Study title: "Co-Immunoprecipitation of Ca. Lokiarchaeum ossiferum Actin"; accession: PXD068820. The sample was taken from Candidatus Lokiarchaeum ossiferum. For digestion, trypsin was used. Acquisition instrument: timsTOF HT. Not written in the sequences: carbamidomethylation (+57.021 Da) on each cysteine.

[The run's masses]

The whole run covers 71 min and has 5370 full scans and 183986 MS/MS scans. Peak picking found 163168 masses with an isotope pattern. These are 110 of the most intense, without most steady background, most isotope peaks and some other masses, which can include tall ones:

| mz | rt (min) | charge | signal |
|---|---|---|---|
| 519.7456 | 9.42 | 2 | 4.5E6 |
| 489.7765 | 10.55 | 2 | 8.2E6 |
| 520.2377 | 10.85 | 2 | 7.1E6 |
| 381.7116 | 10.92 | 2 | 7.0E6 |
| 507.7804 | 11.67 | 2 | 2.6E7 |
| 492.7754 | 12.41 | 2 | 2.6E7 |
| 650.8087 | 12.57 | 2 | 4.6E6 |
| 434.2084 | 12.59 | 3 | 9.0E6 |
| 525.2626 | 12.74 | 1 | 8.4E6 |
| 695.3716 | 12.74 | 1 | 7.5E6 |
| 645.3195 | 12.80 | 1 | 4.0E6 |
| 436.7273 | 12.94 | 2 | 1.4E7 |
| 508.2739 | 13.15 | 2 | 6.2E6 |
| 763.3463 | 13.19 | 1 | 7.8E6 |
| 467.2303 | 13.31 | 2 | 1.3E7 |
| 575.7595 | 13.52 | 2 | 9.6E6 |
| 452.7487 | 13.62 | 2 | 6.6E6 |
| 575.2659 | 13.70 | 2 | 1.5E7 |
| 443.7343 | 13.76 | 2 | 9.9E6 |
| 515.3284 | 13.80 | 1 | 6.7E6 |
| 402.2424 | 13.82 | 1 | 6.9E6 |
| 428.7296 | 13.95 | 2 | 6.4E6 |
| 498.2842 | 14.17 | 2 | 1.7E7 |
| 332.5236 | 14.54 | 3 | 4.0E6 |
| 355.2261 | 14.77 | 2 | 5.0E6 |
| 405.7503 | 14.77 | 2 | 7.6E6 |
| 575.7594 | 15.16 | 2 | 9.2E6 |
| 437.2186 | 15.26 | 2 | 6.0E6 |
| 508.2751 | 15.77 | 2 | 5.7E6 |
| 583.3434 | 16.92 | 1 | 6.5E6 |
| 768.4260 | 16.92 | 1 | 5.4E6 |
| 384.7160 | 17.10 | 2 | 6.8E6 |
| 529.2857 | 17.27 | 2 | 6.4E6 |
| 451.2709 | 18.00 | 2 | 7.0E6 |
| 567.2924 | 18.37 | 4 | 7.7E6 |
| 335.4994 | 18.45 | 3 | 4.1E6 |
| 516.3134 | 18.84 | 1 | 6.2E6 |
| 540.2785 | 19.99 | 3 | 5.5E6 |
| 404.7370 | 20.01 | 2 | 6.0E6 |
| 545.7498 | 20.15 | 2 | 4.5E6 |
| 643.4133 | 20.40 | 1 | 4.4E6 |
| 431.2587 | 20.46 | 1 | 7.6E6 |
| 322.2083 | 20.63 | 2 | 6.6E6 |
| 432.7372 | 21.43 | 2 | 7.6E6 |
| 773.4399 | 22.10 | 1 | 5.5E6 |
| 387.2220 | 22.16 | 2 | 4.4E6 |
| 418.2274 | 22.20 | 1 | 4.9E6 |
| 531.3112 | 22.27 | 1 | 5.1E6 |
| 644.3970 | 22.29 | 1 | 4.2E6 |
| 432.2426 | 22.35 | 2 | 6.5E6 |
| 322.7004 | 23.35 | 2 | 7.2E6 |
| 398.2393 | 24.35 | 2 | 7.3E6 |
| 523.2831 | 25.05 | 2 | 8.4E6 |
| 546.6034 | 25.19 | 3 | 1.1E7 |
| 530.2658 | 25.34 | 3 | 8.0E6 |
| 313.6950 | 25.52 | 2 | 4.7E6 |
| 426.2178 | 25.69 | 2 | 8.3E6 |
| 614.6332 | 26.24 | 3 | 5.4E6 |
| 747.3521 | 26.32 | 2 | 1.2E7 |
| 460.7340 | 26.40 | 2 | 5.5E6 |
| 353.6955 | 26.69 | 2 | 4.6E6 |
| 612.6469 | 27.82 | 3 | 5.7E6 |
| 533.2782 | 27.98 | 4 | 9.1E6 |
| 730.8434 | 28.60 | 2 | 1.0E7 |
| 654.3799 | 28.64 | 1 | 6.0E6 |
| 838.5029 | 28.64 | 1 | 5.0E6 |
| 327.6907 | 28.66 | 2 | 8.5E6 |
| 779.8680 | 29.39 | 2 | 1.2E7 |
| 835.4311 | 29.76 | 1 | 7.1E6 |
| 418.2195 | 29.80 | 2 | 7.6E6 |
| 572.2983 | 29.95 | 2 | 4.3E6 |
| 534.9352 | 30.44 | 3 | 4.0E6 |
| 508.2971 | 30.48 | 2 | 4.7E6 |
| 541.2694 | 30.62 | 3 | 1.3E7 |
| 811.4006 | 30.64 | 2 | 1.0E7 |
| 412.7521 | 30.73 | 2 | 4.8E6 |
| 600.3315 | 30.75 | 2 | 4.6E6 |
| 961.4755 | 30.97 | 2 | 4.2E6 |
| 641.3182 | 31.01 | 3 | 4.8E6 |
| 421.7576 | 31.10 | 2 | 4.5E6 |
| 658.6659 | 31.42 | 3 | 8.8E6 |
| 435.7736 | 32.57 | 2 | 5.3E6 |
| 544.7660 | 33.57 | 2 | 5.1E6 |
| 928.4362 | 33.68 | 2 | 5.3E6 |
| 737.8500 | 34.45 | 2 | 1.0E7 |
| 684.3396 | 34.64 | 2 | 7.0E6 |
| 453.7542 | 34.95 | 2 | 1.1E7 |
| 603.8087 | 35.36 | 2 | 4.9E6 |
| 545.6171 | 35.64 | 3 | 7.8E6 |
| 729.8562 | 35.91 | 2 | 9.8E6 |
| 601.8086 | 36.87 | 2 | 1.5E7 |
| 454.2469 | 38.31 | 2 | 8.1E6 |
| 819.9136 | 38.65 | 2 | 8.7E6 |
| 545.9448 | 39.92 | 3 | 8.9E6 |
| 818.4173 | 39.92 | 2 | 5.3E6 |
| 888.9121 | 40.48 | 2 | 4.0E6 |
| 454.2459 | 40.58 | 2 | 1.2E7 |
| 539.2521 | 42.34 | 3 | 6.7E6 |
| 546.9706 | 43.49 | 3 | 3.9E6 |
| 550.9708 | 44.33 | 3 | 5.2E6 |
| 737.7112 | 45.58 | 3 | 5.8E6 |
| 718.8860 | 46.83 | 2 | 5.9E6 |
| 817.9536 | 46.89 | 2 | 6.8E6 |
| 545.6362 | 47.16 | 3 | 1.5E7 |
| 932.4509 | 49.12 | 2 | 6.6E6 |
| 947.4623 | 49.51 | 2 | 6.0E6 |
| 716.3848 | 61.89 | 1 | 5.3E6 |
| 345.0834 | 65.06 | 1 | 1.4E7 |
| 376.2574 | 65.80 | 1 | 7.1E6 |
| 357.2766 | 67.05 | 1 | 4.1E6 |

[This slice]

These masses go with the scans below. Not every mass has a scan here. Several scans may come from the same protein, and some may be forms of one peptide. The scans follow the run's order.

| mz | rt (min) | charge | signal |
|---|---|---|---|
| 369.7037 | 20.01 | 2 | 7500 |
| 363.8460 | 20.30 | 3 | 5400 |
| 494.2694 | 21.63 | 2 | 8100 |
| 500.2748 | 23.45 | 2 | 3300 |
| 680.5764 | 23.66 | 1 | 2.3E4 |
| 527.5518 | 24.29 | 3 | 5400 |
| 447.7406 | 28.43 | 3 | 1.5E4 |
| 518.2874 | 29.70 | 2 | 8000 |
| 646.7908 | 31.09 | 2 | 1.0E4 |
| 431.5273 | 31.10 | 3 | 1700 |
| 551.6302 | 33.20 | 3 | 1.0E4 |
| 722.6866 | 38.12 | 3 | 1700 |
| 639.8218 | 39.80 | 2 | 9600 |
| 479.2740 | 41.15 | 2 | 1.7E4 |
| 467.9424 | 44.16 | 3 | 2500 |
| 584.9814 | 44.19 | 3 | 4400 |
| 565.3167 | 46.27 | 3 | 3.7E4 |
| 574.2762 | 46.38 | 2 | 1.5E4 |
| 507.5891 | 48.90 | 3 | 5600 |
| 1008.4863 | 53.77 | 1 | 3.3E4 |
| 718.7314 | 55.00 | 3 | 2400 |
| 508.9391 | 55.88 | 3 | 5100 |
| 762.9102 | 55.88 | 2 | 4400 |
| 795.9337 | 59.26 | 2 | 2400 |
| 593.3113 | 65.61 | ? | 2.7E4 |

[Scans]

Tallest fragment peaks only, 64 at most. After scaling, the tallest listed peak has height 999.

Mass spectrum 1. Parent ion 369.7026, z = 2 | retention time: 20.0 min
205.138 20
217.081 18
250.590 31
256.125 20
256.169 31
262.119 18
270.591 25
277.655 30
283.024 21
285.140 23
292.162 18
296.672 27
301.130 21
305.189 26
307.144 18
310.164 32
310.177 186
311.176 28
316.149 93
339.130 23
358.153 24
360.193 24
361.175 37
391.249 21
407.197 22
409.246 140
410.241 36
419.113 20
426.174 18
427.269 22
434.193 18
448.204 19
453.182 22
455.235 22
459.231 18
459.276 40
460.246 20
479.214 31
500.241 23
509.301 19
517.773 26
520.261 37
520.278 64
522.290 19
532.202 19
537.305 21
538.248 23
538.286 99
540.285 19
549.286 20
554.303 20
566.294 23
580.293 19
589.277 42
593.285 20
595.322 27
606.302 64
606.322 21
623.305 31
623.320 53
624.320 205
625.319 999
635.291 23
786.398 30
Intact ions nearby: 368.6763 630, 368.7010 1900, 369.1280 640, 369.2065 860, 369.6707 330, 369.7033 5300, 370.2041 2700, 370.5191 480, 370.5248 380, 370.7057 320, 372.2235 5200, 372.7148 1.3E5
Call: no reliable match

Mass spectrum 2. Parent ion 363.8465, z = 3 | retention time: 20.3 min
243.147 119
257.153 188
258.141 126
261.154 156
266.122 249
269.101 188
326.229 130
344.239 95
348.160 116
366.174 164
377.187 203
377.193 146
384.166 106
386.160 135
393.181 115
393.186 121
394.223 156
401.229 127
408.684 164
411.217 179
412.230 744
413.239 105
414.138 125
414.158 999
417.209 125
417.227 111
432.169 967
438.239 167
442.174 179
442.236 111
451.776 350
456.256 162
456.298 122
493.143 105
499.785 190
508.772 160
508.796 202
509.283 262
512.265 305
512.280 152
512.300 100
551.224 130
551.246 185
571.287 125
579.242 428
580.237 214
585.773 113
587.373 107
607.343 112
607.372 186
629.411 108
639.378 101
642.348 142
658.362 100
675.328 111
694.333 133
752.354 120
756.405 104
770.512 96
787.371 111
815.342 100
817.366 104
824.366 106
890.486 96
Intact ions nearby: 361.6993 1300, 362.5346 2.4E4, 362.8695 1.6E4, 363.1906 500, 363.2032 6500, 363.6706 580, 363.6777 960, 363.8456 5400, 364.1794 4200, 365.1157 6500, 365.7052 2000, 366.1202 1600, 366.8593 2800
Call: HMYFVHQK
Probability: 95%
Close rivals: none close
Source protein: Serine/threonine-protein kinase PknD (NEF87_001219, A0ABY6HN43)
What each peak is: 412.230 [y3]; 658.362 [y5]; 411.217 [y6++]; 432.169 [b3]; 579.242 [b4]; 258.141 [y2-NH3]; 414.158 [b3-H2O]; 551.246 [a4]

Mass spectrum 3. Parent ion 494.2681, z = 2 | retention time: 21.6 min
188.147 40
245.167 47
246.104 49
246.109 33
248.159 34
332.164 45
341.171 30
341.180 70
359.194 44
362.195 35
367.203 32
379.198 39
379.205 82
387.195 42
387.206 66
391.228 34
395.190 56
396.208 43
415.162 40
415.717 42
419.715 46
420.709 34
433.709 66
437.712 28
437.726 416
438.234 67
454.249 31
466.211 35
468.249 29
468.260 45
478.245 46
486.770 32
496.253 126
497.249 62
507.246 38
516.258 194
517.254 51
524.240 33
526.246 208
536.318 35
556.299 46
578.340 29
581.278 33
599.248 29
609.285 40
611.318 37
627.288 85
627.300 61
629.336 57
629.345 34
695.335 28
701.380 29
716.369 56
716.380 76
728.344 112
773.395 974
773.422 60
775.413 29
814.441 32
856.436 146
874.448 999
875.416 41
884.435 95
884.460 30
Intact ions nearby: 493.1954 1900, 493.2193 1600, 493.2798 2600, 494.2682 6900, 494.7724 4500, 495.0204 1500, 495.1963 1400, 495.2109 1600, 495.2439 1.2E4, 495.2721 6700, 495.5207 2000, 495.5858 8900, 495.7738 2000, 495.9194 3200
Call: ITGSLHMTK
Probability: 99%
Close rivals: none close
Source protein: Adenosylhomocysteinase (ahcY, A0ABY6HV84)
What each peak is: 248.159 [y2]; 379.198 [y3]; 516.258 [y4]; 629.345 [y5]; 716.380 [y6]; 773.395 [y7]; 387.206 [y7++]; 874.448 [y8]; 437.726 [y8++]; 359.194 [b4]; 856.436 [y8-H2O]; 341.180 [b4-H2O]; 246.109 [int(TGS)]

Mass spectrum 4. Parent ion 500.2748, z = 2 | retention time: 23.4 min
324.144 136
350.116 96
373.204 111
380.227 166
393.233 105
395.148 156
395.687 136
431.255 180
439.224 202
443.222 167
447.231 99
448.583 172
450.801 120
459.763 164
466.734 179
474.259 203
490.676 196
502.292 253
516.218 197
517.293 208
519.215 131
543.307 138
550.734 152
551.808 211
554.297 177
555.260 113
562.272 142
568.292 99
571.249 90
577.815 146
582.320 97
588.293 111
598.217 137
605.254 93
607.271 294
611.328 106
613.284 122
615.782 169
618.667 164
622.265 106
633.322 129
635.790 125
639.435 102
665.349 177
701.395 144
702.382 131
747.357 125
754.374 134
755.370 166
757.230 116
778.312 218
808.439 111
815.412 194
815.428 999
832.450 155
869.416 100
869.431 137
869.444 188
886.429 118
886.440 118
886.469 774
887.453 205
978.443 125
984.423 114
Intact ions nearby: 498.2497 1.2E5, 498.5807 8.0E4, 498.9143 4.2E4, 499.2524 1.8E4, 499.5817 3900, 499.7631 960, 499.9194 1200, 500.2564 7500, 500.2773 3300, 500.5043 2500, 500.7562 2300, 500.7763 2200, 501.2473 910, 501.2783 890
Call: IANINTPEK
Probability: 99%
Close rivals: none close
Source protein: TNase-like domain-containing protein (NEF87_002677, A0ABY6HU49)
What each peak is: 373.204 [y3]; 474.259 [y4]; 588.293 [y5]; 701.395 [y6]; 815.428 [y7]; 886.469 [y8]; 869.431 [y8-NH3]

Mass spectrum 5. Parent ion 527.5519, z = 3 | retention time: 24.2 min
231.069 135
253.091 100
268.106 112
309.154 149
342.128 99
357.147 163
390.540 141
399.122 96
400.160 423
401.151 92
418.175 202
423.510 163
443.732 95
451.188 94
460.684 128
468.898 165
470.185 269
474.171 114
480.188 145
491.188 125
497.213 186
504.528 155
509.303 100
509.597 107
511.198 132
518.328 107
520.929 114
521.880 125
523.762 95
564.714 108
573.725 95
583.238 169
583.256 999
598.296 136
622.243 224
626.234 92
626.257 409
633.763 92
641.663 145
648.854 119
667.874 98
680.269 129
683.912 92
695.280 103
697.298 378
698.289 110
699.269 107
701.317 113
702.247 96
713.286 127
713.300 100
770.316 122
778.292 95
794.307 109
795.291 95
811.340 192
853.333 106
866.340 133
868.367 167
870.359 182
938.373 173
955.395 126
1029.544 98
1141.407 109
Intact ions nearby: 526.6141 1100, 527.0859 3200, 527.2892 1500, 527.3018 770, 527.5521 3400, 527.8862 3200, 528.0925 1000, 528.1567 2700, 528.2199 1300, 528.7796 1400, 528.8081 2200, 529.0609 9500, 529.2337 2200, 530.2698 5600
Call: FHDPESGNNFCEK
Probability: 99%
Close rivals: none close
Source protein: Serine/threonine-protein kinase PknD (NEF87_001219, A0ABY6HN43)
What each peak is: 583.256 [y4]; 697.298 [y5]; 811.340 [y6]; 868.367 [y7]; 955.395 [y8]; 400.160 [b3]; 497.213 [b4]; 626.257 [b5]; 713.286 [b6]; 357.147 [b6++]; 770.316 [b7]; 418.175 [y3-H2O]; 680.269 [y5-NH3]; 794.307 [y6-NH3]; 938.373 [y8-NH3]; 695.280 [b6-H2O]; 866.340 [b8-H2O]; 491.188 [b9-NH3++]; 564.714 [b10-NH3++]; 521.880 [precursor-NH3+++]; 253.091 [int(HD)]; 342.128 [int(DPE)]

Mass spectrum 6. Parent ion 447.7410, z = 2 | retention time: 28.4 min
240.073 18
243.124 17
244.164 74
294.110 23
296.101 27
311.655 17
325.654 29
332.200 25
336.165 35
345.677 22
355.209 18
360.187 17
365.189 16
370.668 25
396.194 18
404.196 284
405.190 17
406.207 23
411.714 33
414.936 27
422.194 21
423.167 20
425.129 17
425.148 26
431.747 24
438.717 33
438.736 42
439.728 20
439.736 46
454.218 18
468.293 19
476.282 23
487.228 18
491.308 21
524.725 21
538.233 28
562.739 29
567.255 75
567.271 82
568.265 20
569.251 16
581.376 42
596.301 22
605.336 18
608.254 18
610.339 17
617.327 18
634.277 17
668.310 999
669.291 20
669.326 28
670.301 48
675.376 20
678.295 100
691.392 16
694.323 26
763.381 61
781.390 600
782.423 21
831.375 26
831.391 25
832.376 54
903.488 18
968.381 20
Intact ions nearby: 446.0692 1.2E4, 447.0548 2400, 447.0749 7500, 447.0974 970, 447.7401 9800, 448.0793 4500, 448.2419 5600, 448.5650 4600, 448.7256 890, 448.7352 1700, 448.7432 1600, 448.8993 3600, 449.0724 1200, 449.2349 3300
Call: LLTYCPK
Probability: 90%
Close rivals: none close
Source protein: Xaa-Pro dipeptidase (NEF87_002979, A0ABY6HW64)
What each peak is: 244.164 [y2]; 404.196 [y3]; 567.255 [y4]; 668.310 [y5]; 781.390 [y6]; 325.654 [y5-H2O++]; 763.381 [y6-H2O]; 438.736 [precursor-H2O++]; 425.148 [int(TYC)]; 538.233 [int(LTYC)]

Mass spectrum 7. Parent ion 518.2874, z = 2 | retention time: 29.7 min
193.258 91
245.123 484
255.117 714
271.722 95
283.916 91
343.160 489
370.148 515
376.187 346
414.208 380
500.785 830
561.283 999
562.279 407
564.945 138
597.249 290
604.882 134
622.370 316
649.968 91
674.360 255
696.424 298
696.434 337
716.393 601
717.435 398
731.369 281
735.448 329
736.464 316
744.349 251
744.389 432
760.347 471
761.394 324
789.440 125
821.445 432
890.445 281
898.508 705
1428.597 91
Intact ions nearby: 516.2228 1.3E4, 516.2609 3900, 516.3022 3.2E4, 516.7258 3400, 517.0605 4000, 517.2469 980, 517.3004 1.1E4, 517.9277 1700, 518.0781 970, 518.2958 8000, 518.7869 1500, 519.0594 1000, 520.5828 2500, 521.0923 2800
Call: HYIFISQK
Probability: 99%
Close rivals: none close
Source protein: Xaa-Pro dipeptidase (NEF87_002979, A0ABY6HW64)
What each peak is: 735.448 [y6]; 898.508 [y7]; 414.208 [b3]; 561.283 [b4]; 674.360 [b5]; 761.394 [b6]; 717.435 [y6-H2O]

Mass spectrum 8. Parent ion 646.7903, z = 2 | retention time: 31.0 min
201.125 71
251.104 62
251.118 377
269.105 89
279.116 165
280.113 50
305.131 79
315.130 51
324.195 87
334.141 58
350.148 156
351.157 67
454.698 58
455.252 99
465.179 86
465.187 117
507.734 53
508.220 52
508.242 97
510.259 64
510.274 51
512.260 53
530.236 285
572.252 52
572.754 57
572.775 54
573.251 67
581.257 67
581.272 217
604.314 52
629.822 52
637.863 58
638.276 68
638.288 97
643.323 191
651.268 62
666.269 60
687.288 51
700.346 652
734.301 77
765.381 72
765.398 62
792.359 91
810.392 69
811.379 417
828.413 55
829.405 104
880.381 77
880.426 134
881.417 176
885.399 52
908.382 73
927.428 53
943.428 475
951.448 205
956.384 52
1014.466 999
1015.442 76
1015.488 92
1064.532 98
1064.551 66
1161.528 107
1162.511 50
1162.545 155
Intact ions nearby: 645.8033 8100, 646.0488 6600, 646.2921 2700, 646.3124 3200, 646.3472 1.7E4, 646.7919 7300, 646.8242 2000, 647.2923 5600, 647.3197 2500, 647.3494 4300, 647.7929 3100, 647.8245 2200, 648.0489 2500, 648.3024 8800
Call: MFADQGIDHMK
Probability: 99%
Close rivals: none close
Source protein: Xaa-Pro dipeptidase (NEF87_002979, A0ABY6HW64)
What each peak is: 530.236 [y4]; 643.323 [y5]; 700.346 [y6]; 828.413 [y7]; 943.428 [y8]; 1014.466 [y9]; 507.734 [y9++]; 1161.528 [y10]; 581.272 [y10++]; 279.116 [b2]; 350.148 [b3]; 465.179 [b4]; 1015.442 [b9]; 508.220 [b9++]; 810.392 [y7-H2O]; 811.379 [y7-NH3]; 572.754 [y10-NH3++]; 251.118 [a2]; 638.276 [precursor-NH3++]; 269.105 [int(HM)]; 315.130 [int(ADQ)]; 334.141 [int(FAD)]; 573.251 [y10-NH3++ iso1]

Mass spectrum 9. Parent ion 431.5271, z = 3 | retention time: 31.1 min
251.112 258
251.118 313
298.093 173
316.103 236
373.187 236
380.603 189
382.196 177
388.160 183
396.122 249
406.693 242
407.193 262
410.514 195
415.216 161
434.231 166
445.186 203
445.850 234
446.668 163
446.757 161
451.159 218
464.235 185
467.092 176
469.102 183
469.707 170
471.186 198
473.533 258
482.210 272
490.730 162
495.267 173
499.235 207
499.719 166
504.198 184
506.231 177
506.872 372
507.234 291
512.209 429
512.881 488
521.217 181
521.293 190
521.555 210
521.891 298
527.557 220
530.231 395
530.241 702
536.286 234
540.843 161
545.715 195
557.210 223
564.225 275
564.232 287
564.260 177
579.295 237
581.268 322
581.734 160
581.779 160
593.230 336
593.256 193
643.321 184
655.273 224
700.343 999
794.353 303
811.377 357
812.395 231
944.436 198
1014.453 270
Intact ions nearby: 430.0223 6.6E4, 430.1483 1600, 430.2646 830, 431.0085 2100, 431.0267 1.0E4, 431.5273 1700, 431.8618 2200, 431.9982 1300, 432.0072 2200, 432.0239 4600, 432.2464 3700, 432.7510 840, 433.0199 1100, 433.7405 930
Same neutral mass as scan 8, in a different charge state and at about the same time. Recurring here: scan 8's y4, y5, y6, y9 and y10++.
Call: MFADQGIDHMK
Probability: 99%
Close rivals: none close
Source protein: Xaa-Pro dipeptidase (NEF87_002979, A0ABY6HW64)
What each peak is: 415.216 [y3]; 530.241 [y4]; 643.321 [y5]; 700.343 [y6]; 1014.453 [y9]; 581.268 [y10++]; 593.230 [b5]; 811.377 [y7-NH3]; 251.118 [a2]

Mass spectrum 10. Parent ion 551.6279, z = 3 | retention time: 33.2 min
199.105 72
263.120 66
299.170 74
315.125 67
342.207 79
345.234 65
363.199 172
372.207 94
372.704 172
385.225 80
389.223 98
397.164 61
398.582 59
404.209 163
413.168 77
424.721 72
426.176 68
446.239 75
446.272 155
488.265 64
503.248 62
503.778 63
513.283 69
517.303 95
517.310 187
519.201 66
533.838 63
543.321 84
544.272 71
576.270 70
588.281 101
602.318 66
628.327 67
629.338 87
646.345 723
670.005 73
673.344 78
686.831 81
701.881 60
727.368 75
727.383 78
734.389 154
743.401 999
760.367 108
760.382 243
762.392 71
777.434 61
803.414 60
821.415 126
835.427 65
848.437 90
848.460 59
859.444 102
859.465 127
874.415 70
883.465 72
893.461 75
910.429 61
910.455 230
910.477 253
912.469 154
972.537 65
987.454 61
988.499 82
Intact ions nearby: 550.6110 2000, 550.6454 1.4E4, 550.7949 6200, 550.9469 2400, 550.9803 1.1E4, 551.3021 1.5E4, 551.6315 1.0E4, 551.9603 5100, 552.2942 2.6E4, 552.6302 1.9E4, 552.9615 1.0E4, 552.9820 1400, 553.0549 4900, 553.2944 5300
Call: KPYYISSAPEATGIR
Probability: 90%
Close rivals: none close
Source protein: Serine/threonine-protein kinase PknD (NEF87_001219, A0ABY6HN43)
What each peak is: 446.272 [y4]; 517.310 [y5]; 646.345 [y6]; 743.401 [y7]; 372.207 [y7++]; 988.499 [y10]; 389.223 [b3]; 910.477 [b8]; 363.199 [y7-H2O++]; 883.465 [y9-H2O]; 734.389 [b6-H2O]; 821.415 [b7-H2O]

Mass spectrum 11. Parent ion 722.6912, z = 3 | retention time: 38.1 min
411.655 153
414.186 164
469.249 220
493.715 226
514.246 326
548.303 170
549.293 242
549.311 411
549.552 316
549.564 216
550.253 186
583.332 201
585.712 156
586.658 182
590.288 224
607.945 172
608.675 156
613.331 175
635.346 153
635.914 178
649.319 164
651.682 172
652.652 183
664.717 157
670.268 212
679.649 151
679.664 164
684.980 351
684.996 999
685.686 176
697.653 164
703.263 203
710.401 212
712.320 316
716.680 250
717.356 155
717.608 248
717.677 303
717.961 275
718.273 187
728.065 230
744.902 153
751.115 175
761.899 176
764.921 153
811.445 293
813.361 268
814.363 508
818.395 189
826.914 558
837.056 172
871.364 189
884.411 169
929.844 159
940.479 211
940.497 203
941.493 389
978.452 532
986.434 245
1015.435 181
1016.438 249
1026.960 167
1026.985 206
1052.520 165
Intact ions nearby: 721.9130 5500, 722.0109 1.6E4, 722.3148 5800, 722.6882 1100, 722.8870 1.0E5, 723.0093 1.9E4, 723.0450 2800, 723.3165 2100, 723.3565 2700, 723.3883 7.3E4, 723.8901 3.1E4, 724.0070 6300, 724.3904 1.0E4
Call: LPTSDPMENLQETQIHQGK
Probability: 90%
Close rivals: none close
Source protein: Zinc-ribbon domain-containing protein (NEF87_000664, A0ABY6HLJ1)
What each peak is: 469.249 [y4]; 710.401 [y6]; 811.445 [y7]; 940.479 [y8]; 826.914 [y14++]; 884.411 [y15++]; 978.452 [y17++]; 1026.985 [y18++]; 514.246 [b5]; 818.395 [y14-NH3++]; 716.680 [precursor-H2O+++]

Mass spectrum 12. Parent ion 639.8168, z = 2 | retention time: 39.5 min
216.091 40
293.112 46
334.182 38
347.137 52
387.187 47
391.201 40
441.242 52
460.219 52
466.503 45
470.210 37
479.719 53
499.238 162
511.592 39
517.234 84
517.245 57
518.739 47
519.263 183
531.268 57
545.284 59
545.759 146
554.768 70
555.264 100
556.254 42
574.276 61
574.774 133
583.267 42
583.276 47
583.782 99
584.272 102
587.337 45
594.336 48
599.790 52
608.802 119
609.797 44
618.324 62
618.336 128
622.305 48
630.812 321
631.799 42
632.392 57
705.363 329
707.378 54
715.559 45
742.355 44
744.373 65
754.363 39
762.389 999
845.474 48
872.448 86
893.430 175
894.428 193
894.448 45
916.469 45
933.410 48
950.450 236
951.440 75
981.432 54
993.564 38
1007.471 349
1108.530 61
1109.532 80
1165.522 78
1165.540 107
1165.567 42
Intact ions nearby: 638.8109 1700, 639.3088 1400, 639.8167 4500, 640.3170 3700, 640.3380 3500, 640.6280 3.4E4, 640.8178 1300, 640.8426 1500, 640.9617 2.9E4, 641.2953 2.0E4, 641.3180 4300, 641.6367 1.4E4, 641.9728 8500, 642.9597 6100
Call: LGTGGMGSVWSAR
Probability: 99%
Close rivals: none close
Source protein: Serine/threonine-protein kinase PknD (NEF87_001219, A0ABY6HN43)
What each peak is: 519.263 [y4]; 618.336 [y5]; 705.363 [y6]; 762.389 [y7]; 893.430 [y8]; 950.450 [y9]; 1007.471 [y10]; 1108.530 [y11]; 554.768 [y11++]; 1165.540 [y12]; 583.276 [y12++]; 517.245 [b6]; 744.373 [y7-H2O]; 545.759 [y11-H2O++]; 499.238 [b6-H2O]; 556.254 [b7-H2O]; 742.355 [b9-H2O]; 630.812 [precursor-H2O++]; 347.137 [int(TGGM)]; 460.219 [int(SVWS)]; 894.428 [y8 iso1]; 1109.532 [y11 iso1]

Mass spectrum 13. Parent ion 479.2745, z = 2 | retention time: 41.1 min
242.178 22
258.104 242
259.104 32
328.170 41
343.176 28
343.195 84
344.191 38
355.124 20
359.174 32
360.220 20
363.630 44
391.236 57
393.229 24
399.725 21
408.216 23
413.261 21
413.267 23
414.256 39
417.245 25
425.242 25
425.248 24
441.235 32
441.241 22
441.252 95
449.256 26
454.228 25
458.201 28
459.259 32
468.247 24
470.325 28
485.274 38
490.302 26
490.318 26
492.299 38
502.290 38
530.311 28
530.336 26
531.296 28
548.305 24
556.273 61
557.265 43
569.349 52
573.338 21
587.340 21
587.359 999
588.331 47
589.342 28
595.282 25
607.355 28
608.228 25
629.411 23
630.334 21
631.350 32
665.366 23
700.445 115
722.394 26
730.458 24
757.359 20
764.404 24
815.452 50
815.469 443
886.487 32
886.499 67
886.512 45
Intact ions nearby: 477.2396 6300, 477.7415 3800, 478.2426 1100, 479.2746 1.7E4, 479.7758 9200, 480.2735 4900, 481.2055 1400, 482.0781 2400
Call: AADIPVMLK
Probability: 99%
Close rivals: none close
Source protein: Xaa-Pro dipeptidase (NEF87_002979, A0ABY6HW64)
What each peak is: 391.236 [y3]; 490.302 [y4]; 587.359 [y5]; 700.445 [y6]; 815.469 [y7]; 886.512 [y8]; 258.104 [b3]; 468.247 [b5]; 399.725 [y7-NH3++]; 328.170 [int(PVM)]; 425.242 [int(DIPV)]; 441.252 [int(IPVM)]

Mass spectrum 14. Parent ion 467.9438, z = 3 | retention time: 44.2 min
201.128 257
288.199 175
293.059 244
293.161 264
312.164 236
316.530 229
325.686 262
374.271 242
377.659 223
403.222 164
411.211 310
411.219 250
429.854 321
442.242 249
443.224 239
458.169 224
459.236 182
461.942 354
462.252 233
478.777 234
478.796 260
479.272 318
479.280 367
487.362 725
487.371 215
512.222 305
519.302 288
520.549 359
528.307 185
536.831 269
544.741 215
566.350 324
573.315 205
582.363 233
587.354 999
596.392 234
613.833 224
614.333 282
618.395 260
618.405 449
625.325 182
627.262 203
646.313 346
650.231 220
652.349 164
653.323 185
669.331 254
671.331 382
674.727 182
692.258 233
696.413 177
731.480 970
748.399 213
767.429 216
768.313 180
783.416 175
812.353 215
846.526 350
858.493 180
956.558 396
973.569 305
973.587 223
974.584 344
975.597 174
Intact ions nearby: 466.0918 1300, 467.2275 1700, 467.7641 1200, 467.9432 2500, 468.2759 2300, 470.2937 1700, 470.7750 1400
Call: DLTVQNIMIVKK
Probability: 99%
Close rivals: none close
Source protein: Serine/threonine-protein kinase PknD (NEF87_001219, A0ABY6HN43)
What each peak is: 374.271 [y3]; 487.362 [y4]; 618.405 [y5]; 731.480 [y6]; 973.587 [y8]; 536.831 [y9++]; 587.354 [y10++]; 671.331 [b6]; 956.558 [y8-NH3]; 478.777 [y8-NH3++]; 411.219 [b4-H2O]; 653.323 [b6-H2O]; 461.942 [precursor-H2O+++]; 443.224 [int(TVQN)]

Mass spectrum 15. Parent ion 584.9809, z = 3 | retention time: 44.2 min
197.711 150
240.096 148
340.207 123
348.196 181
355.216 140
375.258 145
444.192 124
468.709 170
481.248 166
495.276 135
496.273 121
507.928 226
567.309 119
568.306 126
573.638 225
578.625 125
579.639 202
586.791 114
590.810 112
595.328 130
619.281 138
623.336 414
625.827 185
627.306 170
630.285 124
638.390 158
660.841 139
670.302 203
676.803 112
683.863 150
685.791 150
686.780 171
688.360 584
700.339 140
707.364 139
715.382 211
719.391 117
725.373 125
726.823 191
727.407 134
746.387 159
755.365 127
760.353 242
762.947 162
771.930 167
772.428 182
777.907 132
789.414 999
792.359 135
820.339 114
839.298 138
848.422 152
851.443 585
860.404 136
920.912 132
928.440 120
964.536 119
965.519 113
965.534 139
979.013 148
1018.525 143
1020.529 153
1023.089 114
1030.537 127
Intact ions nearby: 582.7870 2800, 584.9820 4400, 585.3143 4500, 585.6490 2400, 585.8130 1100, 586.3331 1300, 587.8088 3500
Call: FHPIQLDITNAEQVK
Probability: 90%
Close rivals: none close
Source protein: RmlD-like substrate binding domain-containing protein (NEF87_004321, A0ABY6HXE6)
What each peak is: 688.360 [y6]; 789.414 [y7]; 495.276 [b4]; 623.336 [b5]; 851.443 [b7]; 964.536 [b8]; 625.827 [b11++]; 719.391 [b6-NH3]; 965.534 [b8 iso1]

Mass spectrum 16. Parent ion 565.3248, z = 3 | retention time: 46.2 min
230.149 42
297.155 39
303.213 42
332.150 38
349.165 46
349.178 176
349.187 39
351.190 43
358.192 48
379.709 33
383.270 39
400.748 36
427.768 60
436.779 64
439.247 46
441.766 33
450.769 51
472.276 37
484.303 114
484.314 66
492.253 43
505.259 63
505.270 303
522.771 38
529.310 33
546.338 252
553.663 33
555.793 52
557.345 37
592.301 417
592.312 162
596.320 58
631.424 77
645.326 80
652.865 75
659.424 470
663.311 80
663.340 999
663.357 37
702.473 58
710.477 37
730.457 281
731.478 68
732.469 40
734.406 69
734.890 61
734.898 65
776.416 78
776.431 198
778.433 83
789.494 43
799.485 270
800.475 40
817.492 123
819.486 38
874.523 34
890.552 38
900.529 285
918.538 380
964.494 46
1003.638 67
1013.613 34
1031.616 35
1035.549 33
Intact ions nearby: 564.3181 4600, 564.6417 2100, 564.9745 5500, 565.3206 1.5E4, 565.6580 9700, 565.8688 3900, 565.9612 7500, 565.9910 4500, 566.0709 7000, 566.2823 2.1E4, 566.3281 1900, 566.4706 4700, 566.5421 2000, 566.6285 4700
Call: LLIYRASTLASGVSSR
Probability: 98%
Close rivals: none close
What each peak is: 349.187 [y3]; 505.270 [y5]; 592.301 [y6]; 663.340 [y7]; 776.431 [y8]; 439.247 [y9++]; 964.494 [y10]; 1035.549 [y11]; 596.320 [y12++]; 734.406 [y14++]; 659.424 [b5]; 730.457 [b6]; 817.492 [b7]; 918.538 [b8]; 1031.616 [b9]; 332.150 [y3-NH3]; 645.326 [y7-H2O]; 379.709 [y8-H2O++]; 799.485 [b7-H2O]; 800.475 [b7-NH3]; 900.529 [b8-H2O]; 450.769 [b8-H2O++]; 1013.613 [b9-H2O]; 631.424 [a5]; 789.494 [a7]; 546.338 [int(LIYR)]

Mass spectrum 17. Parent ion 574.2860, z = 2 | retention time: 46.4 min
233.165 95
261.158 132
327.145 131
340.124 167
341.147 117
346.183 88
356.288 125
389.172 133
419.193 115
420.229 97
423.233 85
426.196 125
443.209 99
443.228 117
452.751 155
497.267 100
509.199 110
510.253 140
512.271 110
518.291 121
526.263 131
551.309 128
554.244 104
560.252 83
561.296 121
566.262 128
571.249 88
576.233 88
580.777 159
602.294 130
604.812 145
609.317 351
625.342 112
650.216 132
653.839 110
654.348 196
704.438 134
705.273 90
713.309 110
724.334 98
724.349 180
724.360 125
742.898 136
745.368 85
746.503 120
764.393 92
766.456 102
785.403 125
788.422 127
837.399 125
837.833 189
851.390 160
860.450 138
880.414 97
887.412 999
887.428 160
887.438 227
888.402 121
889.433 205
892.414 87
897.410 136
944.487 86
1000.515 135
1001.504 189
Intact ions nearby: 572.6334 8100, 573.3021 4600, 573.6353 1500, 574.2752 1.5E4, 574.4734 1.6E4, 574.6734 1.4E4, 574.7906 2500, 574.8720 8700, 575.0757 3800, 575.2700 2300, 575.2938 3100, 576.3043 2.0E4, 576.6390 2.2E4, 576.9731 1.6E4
Call: FLYDVSEFK
Probability: 98%
Close rivals: none close
Source protein: RmlD-like substrate binding domain-containing protein (NEF87_004321, A0ABY6HXE6)
What each peak is: 510.253 [y4]; 609.317 [y5]; 724.349 [y6]; 887.412 [y7]; 261.158 [b2]; 233.165 [a2]

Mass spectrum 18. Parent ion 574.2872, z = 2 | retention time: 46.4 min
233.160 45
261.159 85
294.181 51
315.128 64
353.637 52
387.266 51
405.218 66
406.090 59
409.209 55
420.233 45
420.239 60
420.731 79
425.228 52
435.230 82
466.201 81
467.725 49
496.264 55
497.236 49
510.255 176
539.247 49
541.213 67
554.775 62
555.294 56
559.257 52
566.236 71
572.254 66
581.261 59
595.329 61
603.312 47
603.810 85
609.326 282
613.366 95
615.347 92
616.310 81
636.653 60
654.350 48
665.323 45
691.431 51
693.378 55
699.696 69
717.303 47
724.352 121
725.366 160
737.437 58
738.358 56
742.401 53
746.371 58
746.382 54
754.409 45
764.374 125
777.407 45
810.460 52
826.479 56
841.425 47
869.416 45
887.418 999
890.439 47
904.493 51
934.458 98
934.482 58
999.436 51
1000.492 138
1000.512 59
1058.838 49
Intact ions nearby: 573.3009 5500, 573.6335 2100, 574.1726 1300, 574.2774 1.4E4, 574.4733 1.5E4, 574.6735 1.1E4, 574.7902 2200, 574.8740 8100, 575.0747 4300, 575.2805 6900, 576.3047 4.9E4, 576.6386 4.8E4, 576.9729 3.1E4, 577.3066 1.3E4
The same precursor as scan 17 and at about the same time. Shared peaks include scan 17's b2, y4, y5, y6 and y7.
Call: FLYDVSEFK
Probability: 99%
Close rivals: none close
Source protein: RmlD-like substrate binding domain-containing protein (NEF87_004321, A0ABY6HXE6)
What each peak is: 294.181 [y2]; 510.255 [y4]; 609.326 [y5]; 724.352 [y6]; 887.418 [y7]; 1000.492 [y8]; 261.159 [b2]; 539.247 [b4]; 405.218 [y3-H2O]; 869.416 [y7-H2O]; 233.160 [a2]

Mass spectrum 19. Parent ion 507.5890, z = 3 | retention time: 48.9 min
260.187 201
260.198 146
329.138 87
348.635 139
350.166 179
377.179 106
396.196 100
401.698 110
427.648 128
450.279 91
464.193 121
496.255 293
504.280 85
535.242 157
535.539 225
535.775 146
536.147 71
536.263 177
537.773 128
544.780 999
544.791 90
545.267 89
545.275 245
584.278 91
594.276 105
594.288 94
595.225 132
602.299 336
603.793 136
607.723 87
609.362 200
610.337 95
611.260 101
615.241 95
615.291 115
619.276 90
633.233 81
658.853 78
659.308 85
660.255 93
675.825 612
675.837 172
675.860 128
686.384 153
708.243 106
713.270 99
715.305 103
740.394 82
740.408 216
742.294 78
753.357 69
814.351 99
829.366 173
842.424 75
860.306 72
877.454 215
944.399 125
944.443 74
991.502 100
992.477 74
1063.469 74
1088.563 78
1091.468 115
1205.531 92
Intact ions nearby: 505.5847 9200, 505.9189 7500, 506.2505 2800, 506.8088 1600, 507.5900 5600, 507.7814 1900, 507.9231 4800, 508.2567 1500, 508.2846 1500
Call: GLFDPNHMSYVLK
Probability: 99%
Close rivals: none close
Source protein: Zinc-ribbon domain-containing protein (NEF87_000664, A0ABY6HLJ1)
What each peak is: 260.198 [y2]; 609.362 [y5]; 740.408 [y6]; 877.454 [y7]; 991.502 [y8]; 496.255 [y8++]; 1088.563 [y9]; 544.780 [y9++]; 602.299 [y10++]; 675.825 [y11++]; 535.775 [y9-H2O++]; 536.263 [y9-NH3++]; 464.193 [int(DPNH)]

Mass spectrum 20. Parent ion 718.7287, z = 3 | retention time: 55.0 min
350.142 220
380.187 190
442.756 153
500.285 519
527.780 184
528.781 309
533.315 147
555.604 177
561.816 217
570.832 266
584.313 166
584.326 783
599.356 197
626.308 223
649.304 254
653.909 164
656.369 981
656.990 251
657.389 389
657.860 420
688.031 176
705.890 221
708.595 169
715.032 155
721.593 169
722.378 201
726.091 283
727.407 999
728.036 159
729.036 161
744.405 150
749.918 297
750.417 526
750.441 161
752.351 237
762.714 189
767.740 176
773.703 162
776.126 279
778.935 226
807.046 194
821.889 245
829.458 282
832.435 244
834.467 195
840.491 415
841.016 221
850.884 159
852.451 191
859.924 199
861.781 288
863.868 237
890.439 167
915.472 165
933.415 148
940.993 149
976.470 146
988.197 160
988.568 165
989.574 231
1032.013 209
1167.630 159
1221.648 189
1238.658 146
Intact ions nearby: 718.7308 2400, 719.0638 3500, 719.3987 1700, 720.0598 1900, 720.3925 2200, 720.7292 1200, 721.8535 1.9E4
Call: LRPVDSLTDGIFIAGVAQGPK
Probability: 90%
Close rivals: none close
Source protein: a variant or close relative of CoB--CoM heterodisulfide reductase iron-sulfur subunit A (NEF87_003193, A0ABY6HU89)
What each peak is: 500.285 [y5]; 599.356 [y6]; 656.369 [y7]; 727.407 [y8]; 840.491 [y9]; 527.780 [b10++]; 1167.630 [b11]; 584.326 [b11++]; 657.860 [b12++]; 749.918 [b14++]; 570.832 [y12-NH3++]; 778.935 [y16-NH3++]; 705.890 [b13-NH3++]; 750.417 [b14++ iso1]

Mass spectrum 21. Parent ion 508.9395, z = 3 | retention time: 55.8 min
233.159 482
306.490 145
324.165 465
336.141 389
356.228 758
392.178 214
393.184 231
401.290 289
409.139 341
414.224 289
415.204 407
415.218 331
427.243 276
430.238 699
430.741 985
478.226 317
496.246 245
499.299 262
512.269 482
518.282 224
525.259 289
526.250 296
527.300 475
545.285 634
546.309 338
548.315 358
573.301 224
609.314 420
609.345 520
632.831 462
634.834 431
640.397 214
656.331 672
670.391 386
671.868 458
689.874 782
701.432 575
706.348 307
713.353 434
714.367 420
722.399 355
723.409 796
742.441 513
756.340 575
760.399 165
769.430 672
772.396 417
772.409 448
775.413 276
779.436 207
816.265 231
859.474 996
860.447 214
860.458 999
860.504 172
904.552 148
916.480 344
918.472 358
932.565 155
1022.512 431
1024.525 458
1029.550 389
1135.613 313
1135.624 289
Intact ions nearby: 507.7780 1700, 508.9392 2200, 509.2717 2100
Call: FLEIYHLIYDAK
Probability: 99%
Close rivals: none close
Source protein: Xaa-Pro dipeptidase (NEF87_002979, A0ABY6HW64)
What each peak is: 496.246 [y4]; 609.314 [y5]; 722.399 [y6]; 859.474 [y7]; 430.238 [y7++]; 1022.512 [y8]; 1135.613 [y9]; 632.831 [y10++]; 916.480 [b7]; 478.226 [y4-H2O]

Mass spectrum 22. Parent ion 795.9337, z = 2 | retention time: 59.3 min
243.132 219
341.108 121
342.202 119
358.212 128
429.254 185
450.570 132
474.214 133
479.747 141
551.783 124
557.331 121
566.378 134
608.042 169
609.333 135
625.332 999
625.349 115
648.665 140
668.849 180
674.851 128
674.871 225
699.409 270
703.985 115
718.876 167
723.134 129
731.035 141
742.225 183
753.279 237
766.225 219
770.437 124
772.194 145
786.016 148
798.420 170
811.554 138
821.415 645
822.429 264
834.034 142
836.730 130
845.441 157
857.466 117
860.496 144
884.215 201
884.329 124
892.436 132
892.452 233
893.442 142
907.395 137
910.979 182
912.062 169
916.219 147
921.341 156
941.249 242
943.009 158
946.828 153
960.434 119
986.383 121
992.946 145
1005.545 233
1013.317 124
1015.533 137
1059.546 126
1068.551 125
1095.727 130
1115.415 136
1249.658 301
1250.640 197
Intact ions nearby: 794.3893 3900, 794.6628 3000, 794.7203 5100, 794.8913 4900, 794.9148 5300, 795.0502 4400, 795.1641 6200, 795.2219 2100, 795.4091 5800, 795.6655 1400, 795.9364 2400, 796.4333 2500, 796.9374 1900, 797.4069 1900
Call: IEVPFLAPDGITYR
Probability: 90%
Close rivals: none close
Source protein: Serine/threonine-protein kinase PknD (NEF87_001219, A0ABY6HN43)
What each peak is: 609.333 [y5]; 821.415 [y7]; 892.452 [y8]; 1005.545 [y9]; 1249.658 [y11]; 625.332 [y11++]; 674.871 [y12++]; 243.132 [b2]; 342.202 [b3]; 699.409 [b6]; 770.437 [b7]; 358.212 [int(PFL)]

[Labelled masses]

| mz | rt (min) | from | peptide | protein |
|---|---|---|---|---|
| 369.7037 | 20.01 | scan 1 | no label | - |
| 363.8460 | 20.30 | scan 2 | HMYFVHQK | Serine/threonine-protein kinase PknD (A0ABY6HN43) |
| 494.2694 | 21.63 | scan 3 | ITGSLHMTK | ahcY |
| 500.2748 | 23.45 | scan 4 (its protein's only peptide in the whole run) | IANINTPEK | TNase-like domain-containing protein (A0ABY6HU49) (rests on one peptide) |
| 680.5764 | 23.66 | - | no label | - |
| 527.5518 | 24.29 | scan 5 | FHDPESGNNFCEK | Serine/threonine-protein kinase PknD (A0ABY6HN43) |
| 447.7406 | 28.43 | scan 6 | LLTYCPK | Xaa-Pro dipeptidase (A0ABY6HW64) |
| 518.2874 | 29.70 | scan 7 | HYIFISQK | Xaa-Pro dipeptidase (A0ABY6HW64) |
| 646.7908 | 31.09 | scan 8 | MFADQGIDHMK | Xaa-Pro dipeptidase (A0ABY6HW64) |
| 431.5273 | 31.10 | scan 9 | MFADQGIDHMK | Xaa-Pro dipeptidase (A0ABY6HW64) |
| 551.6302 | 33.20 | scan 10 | KPYYISSAPEATGIR | Serine/threonine-protein kinase PknD (A0ABY6HN43) |
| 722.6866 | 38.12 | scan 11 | LPTSDPMENLQETQIHQGK | Zinc-ribbon domain-containing protein (A0ABY6HLJ1) |
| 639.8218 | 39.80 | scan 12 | LGTGGMGSVWSAR | Serine/threonine-protein kinase PknD (A0ABY6HN43) |
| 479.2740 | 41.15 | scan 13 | AADIPVMLK | Xaa-Pro dipeptidase (A0ABY6HW64) |
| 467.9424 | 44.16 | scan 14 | DLTVQNIMIVKK | Serine/threonine-protein kinase PknD (A0ABY6HN43) |
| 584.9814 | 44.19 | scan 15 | FHPIQLDITNAEQVK | RmlD-like substrate binding domain-containing protein (A0ABY6HXE6) |
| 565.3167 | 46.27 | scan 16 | LLIYRASTLASGVSSR | - |
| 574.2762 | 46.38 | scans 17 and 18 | FLYDVSEFK | RmlD-like substrate binding domain-containing protein (A0ABY6HXE6) |
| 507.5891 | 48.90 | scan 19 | GLFDPNHMSYVLK | Zinc-ribbon domain-containing protein (A0ABY6HLJ1) |
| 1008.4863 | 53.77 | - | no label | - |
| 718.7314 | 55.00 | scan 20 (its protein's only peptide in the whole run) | LRPVDSLTDGIFIAGVAQGPK | a variant or close relative of CoB--CoM heterodisulfide reductase iron-sulfur subunit A (A0ABY6HU89) (rests on one peptide) |
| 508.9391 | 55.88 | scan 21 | FLEIYHLIYDAK | Xaa-Pro dipeptidase (A0ABY6HW64) |
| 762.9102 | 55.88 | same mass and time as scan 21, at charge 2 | FLEIYHLIYDAK | Xaa-Pro dipeptidase (A0ABY6HW64) |
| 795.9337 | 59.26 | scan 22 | IEVPFLAPDGITYR | Serine/threonine-protein kinase PknD (A0ABY6HN43) |
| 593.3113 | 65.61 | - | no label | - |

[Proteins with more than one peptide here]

- Scans 2, 5, 10, 12, 14 and 22: 6 peptides of Serine/threonine-protein kinase PknD (NEF87_001219, A0ABY6HN43). These scans cover residues 202-214, 232-244, 325-332, 338-349, 380-394 and 615-628 of its 640 residues.
- Scans 6, 7, 8, 9, 13 and 21: 5 peptides of Xaa-Pro dipeptidase (NEF87_002979, A0ABY6HW64). These scans cover residues 43-50, 84-92, 258-269, 292-302 and 368-374 of its 379 residues.
- Scans 11 and 19: 2 peptides of Zinc-ribbon domain-containing protein (NEF87_000664, A0ABY6HLJ1). These scans cover residues 28-46 and 65-77 of its 247 residues.
- Scans 15, 17 and 18: 2 peptides of RmlD-like substrate binding domain-containing protein (NEF87_004321, A0ABY6HXE6). These scans cover residues 41-55 and 206-214 of its 294 residues.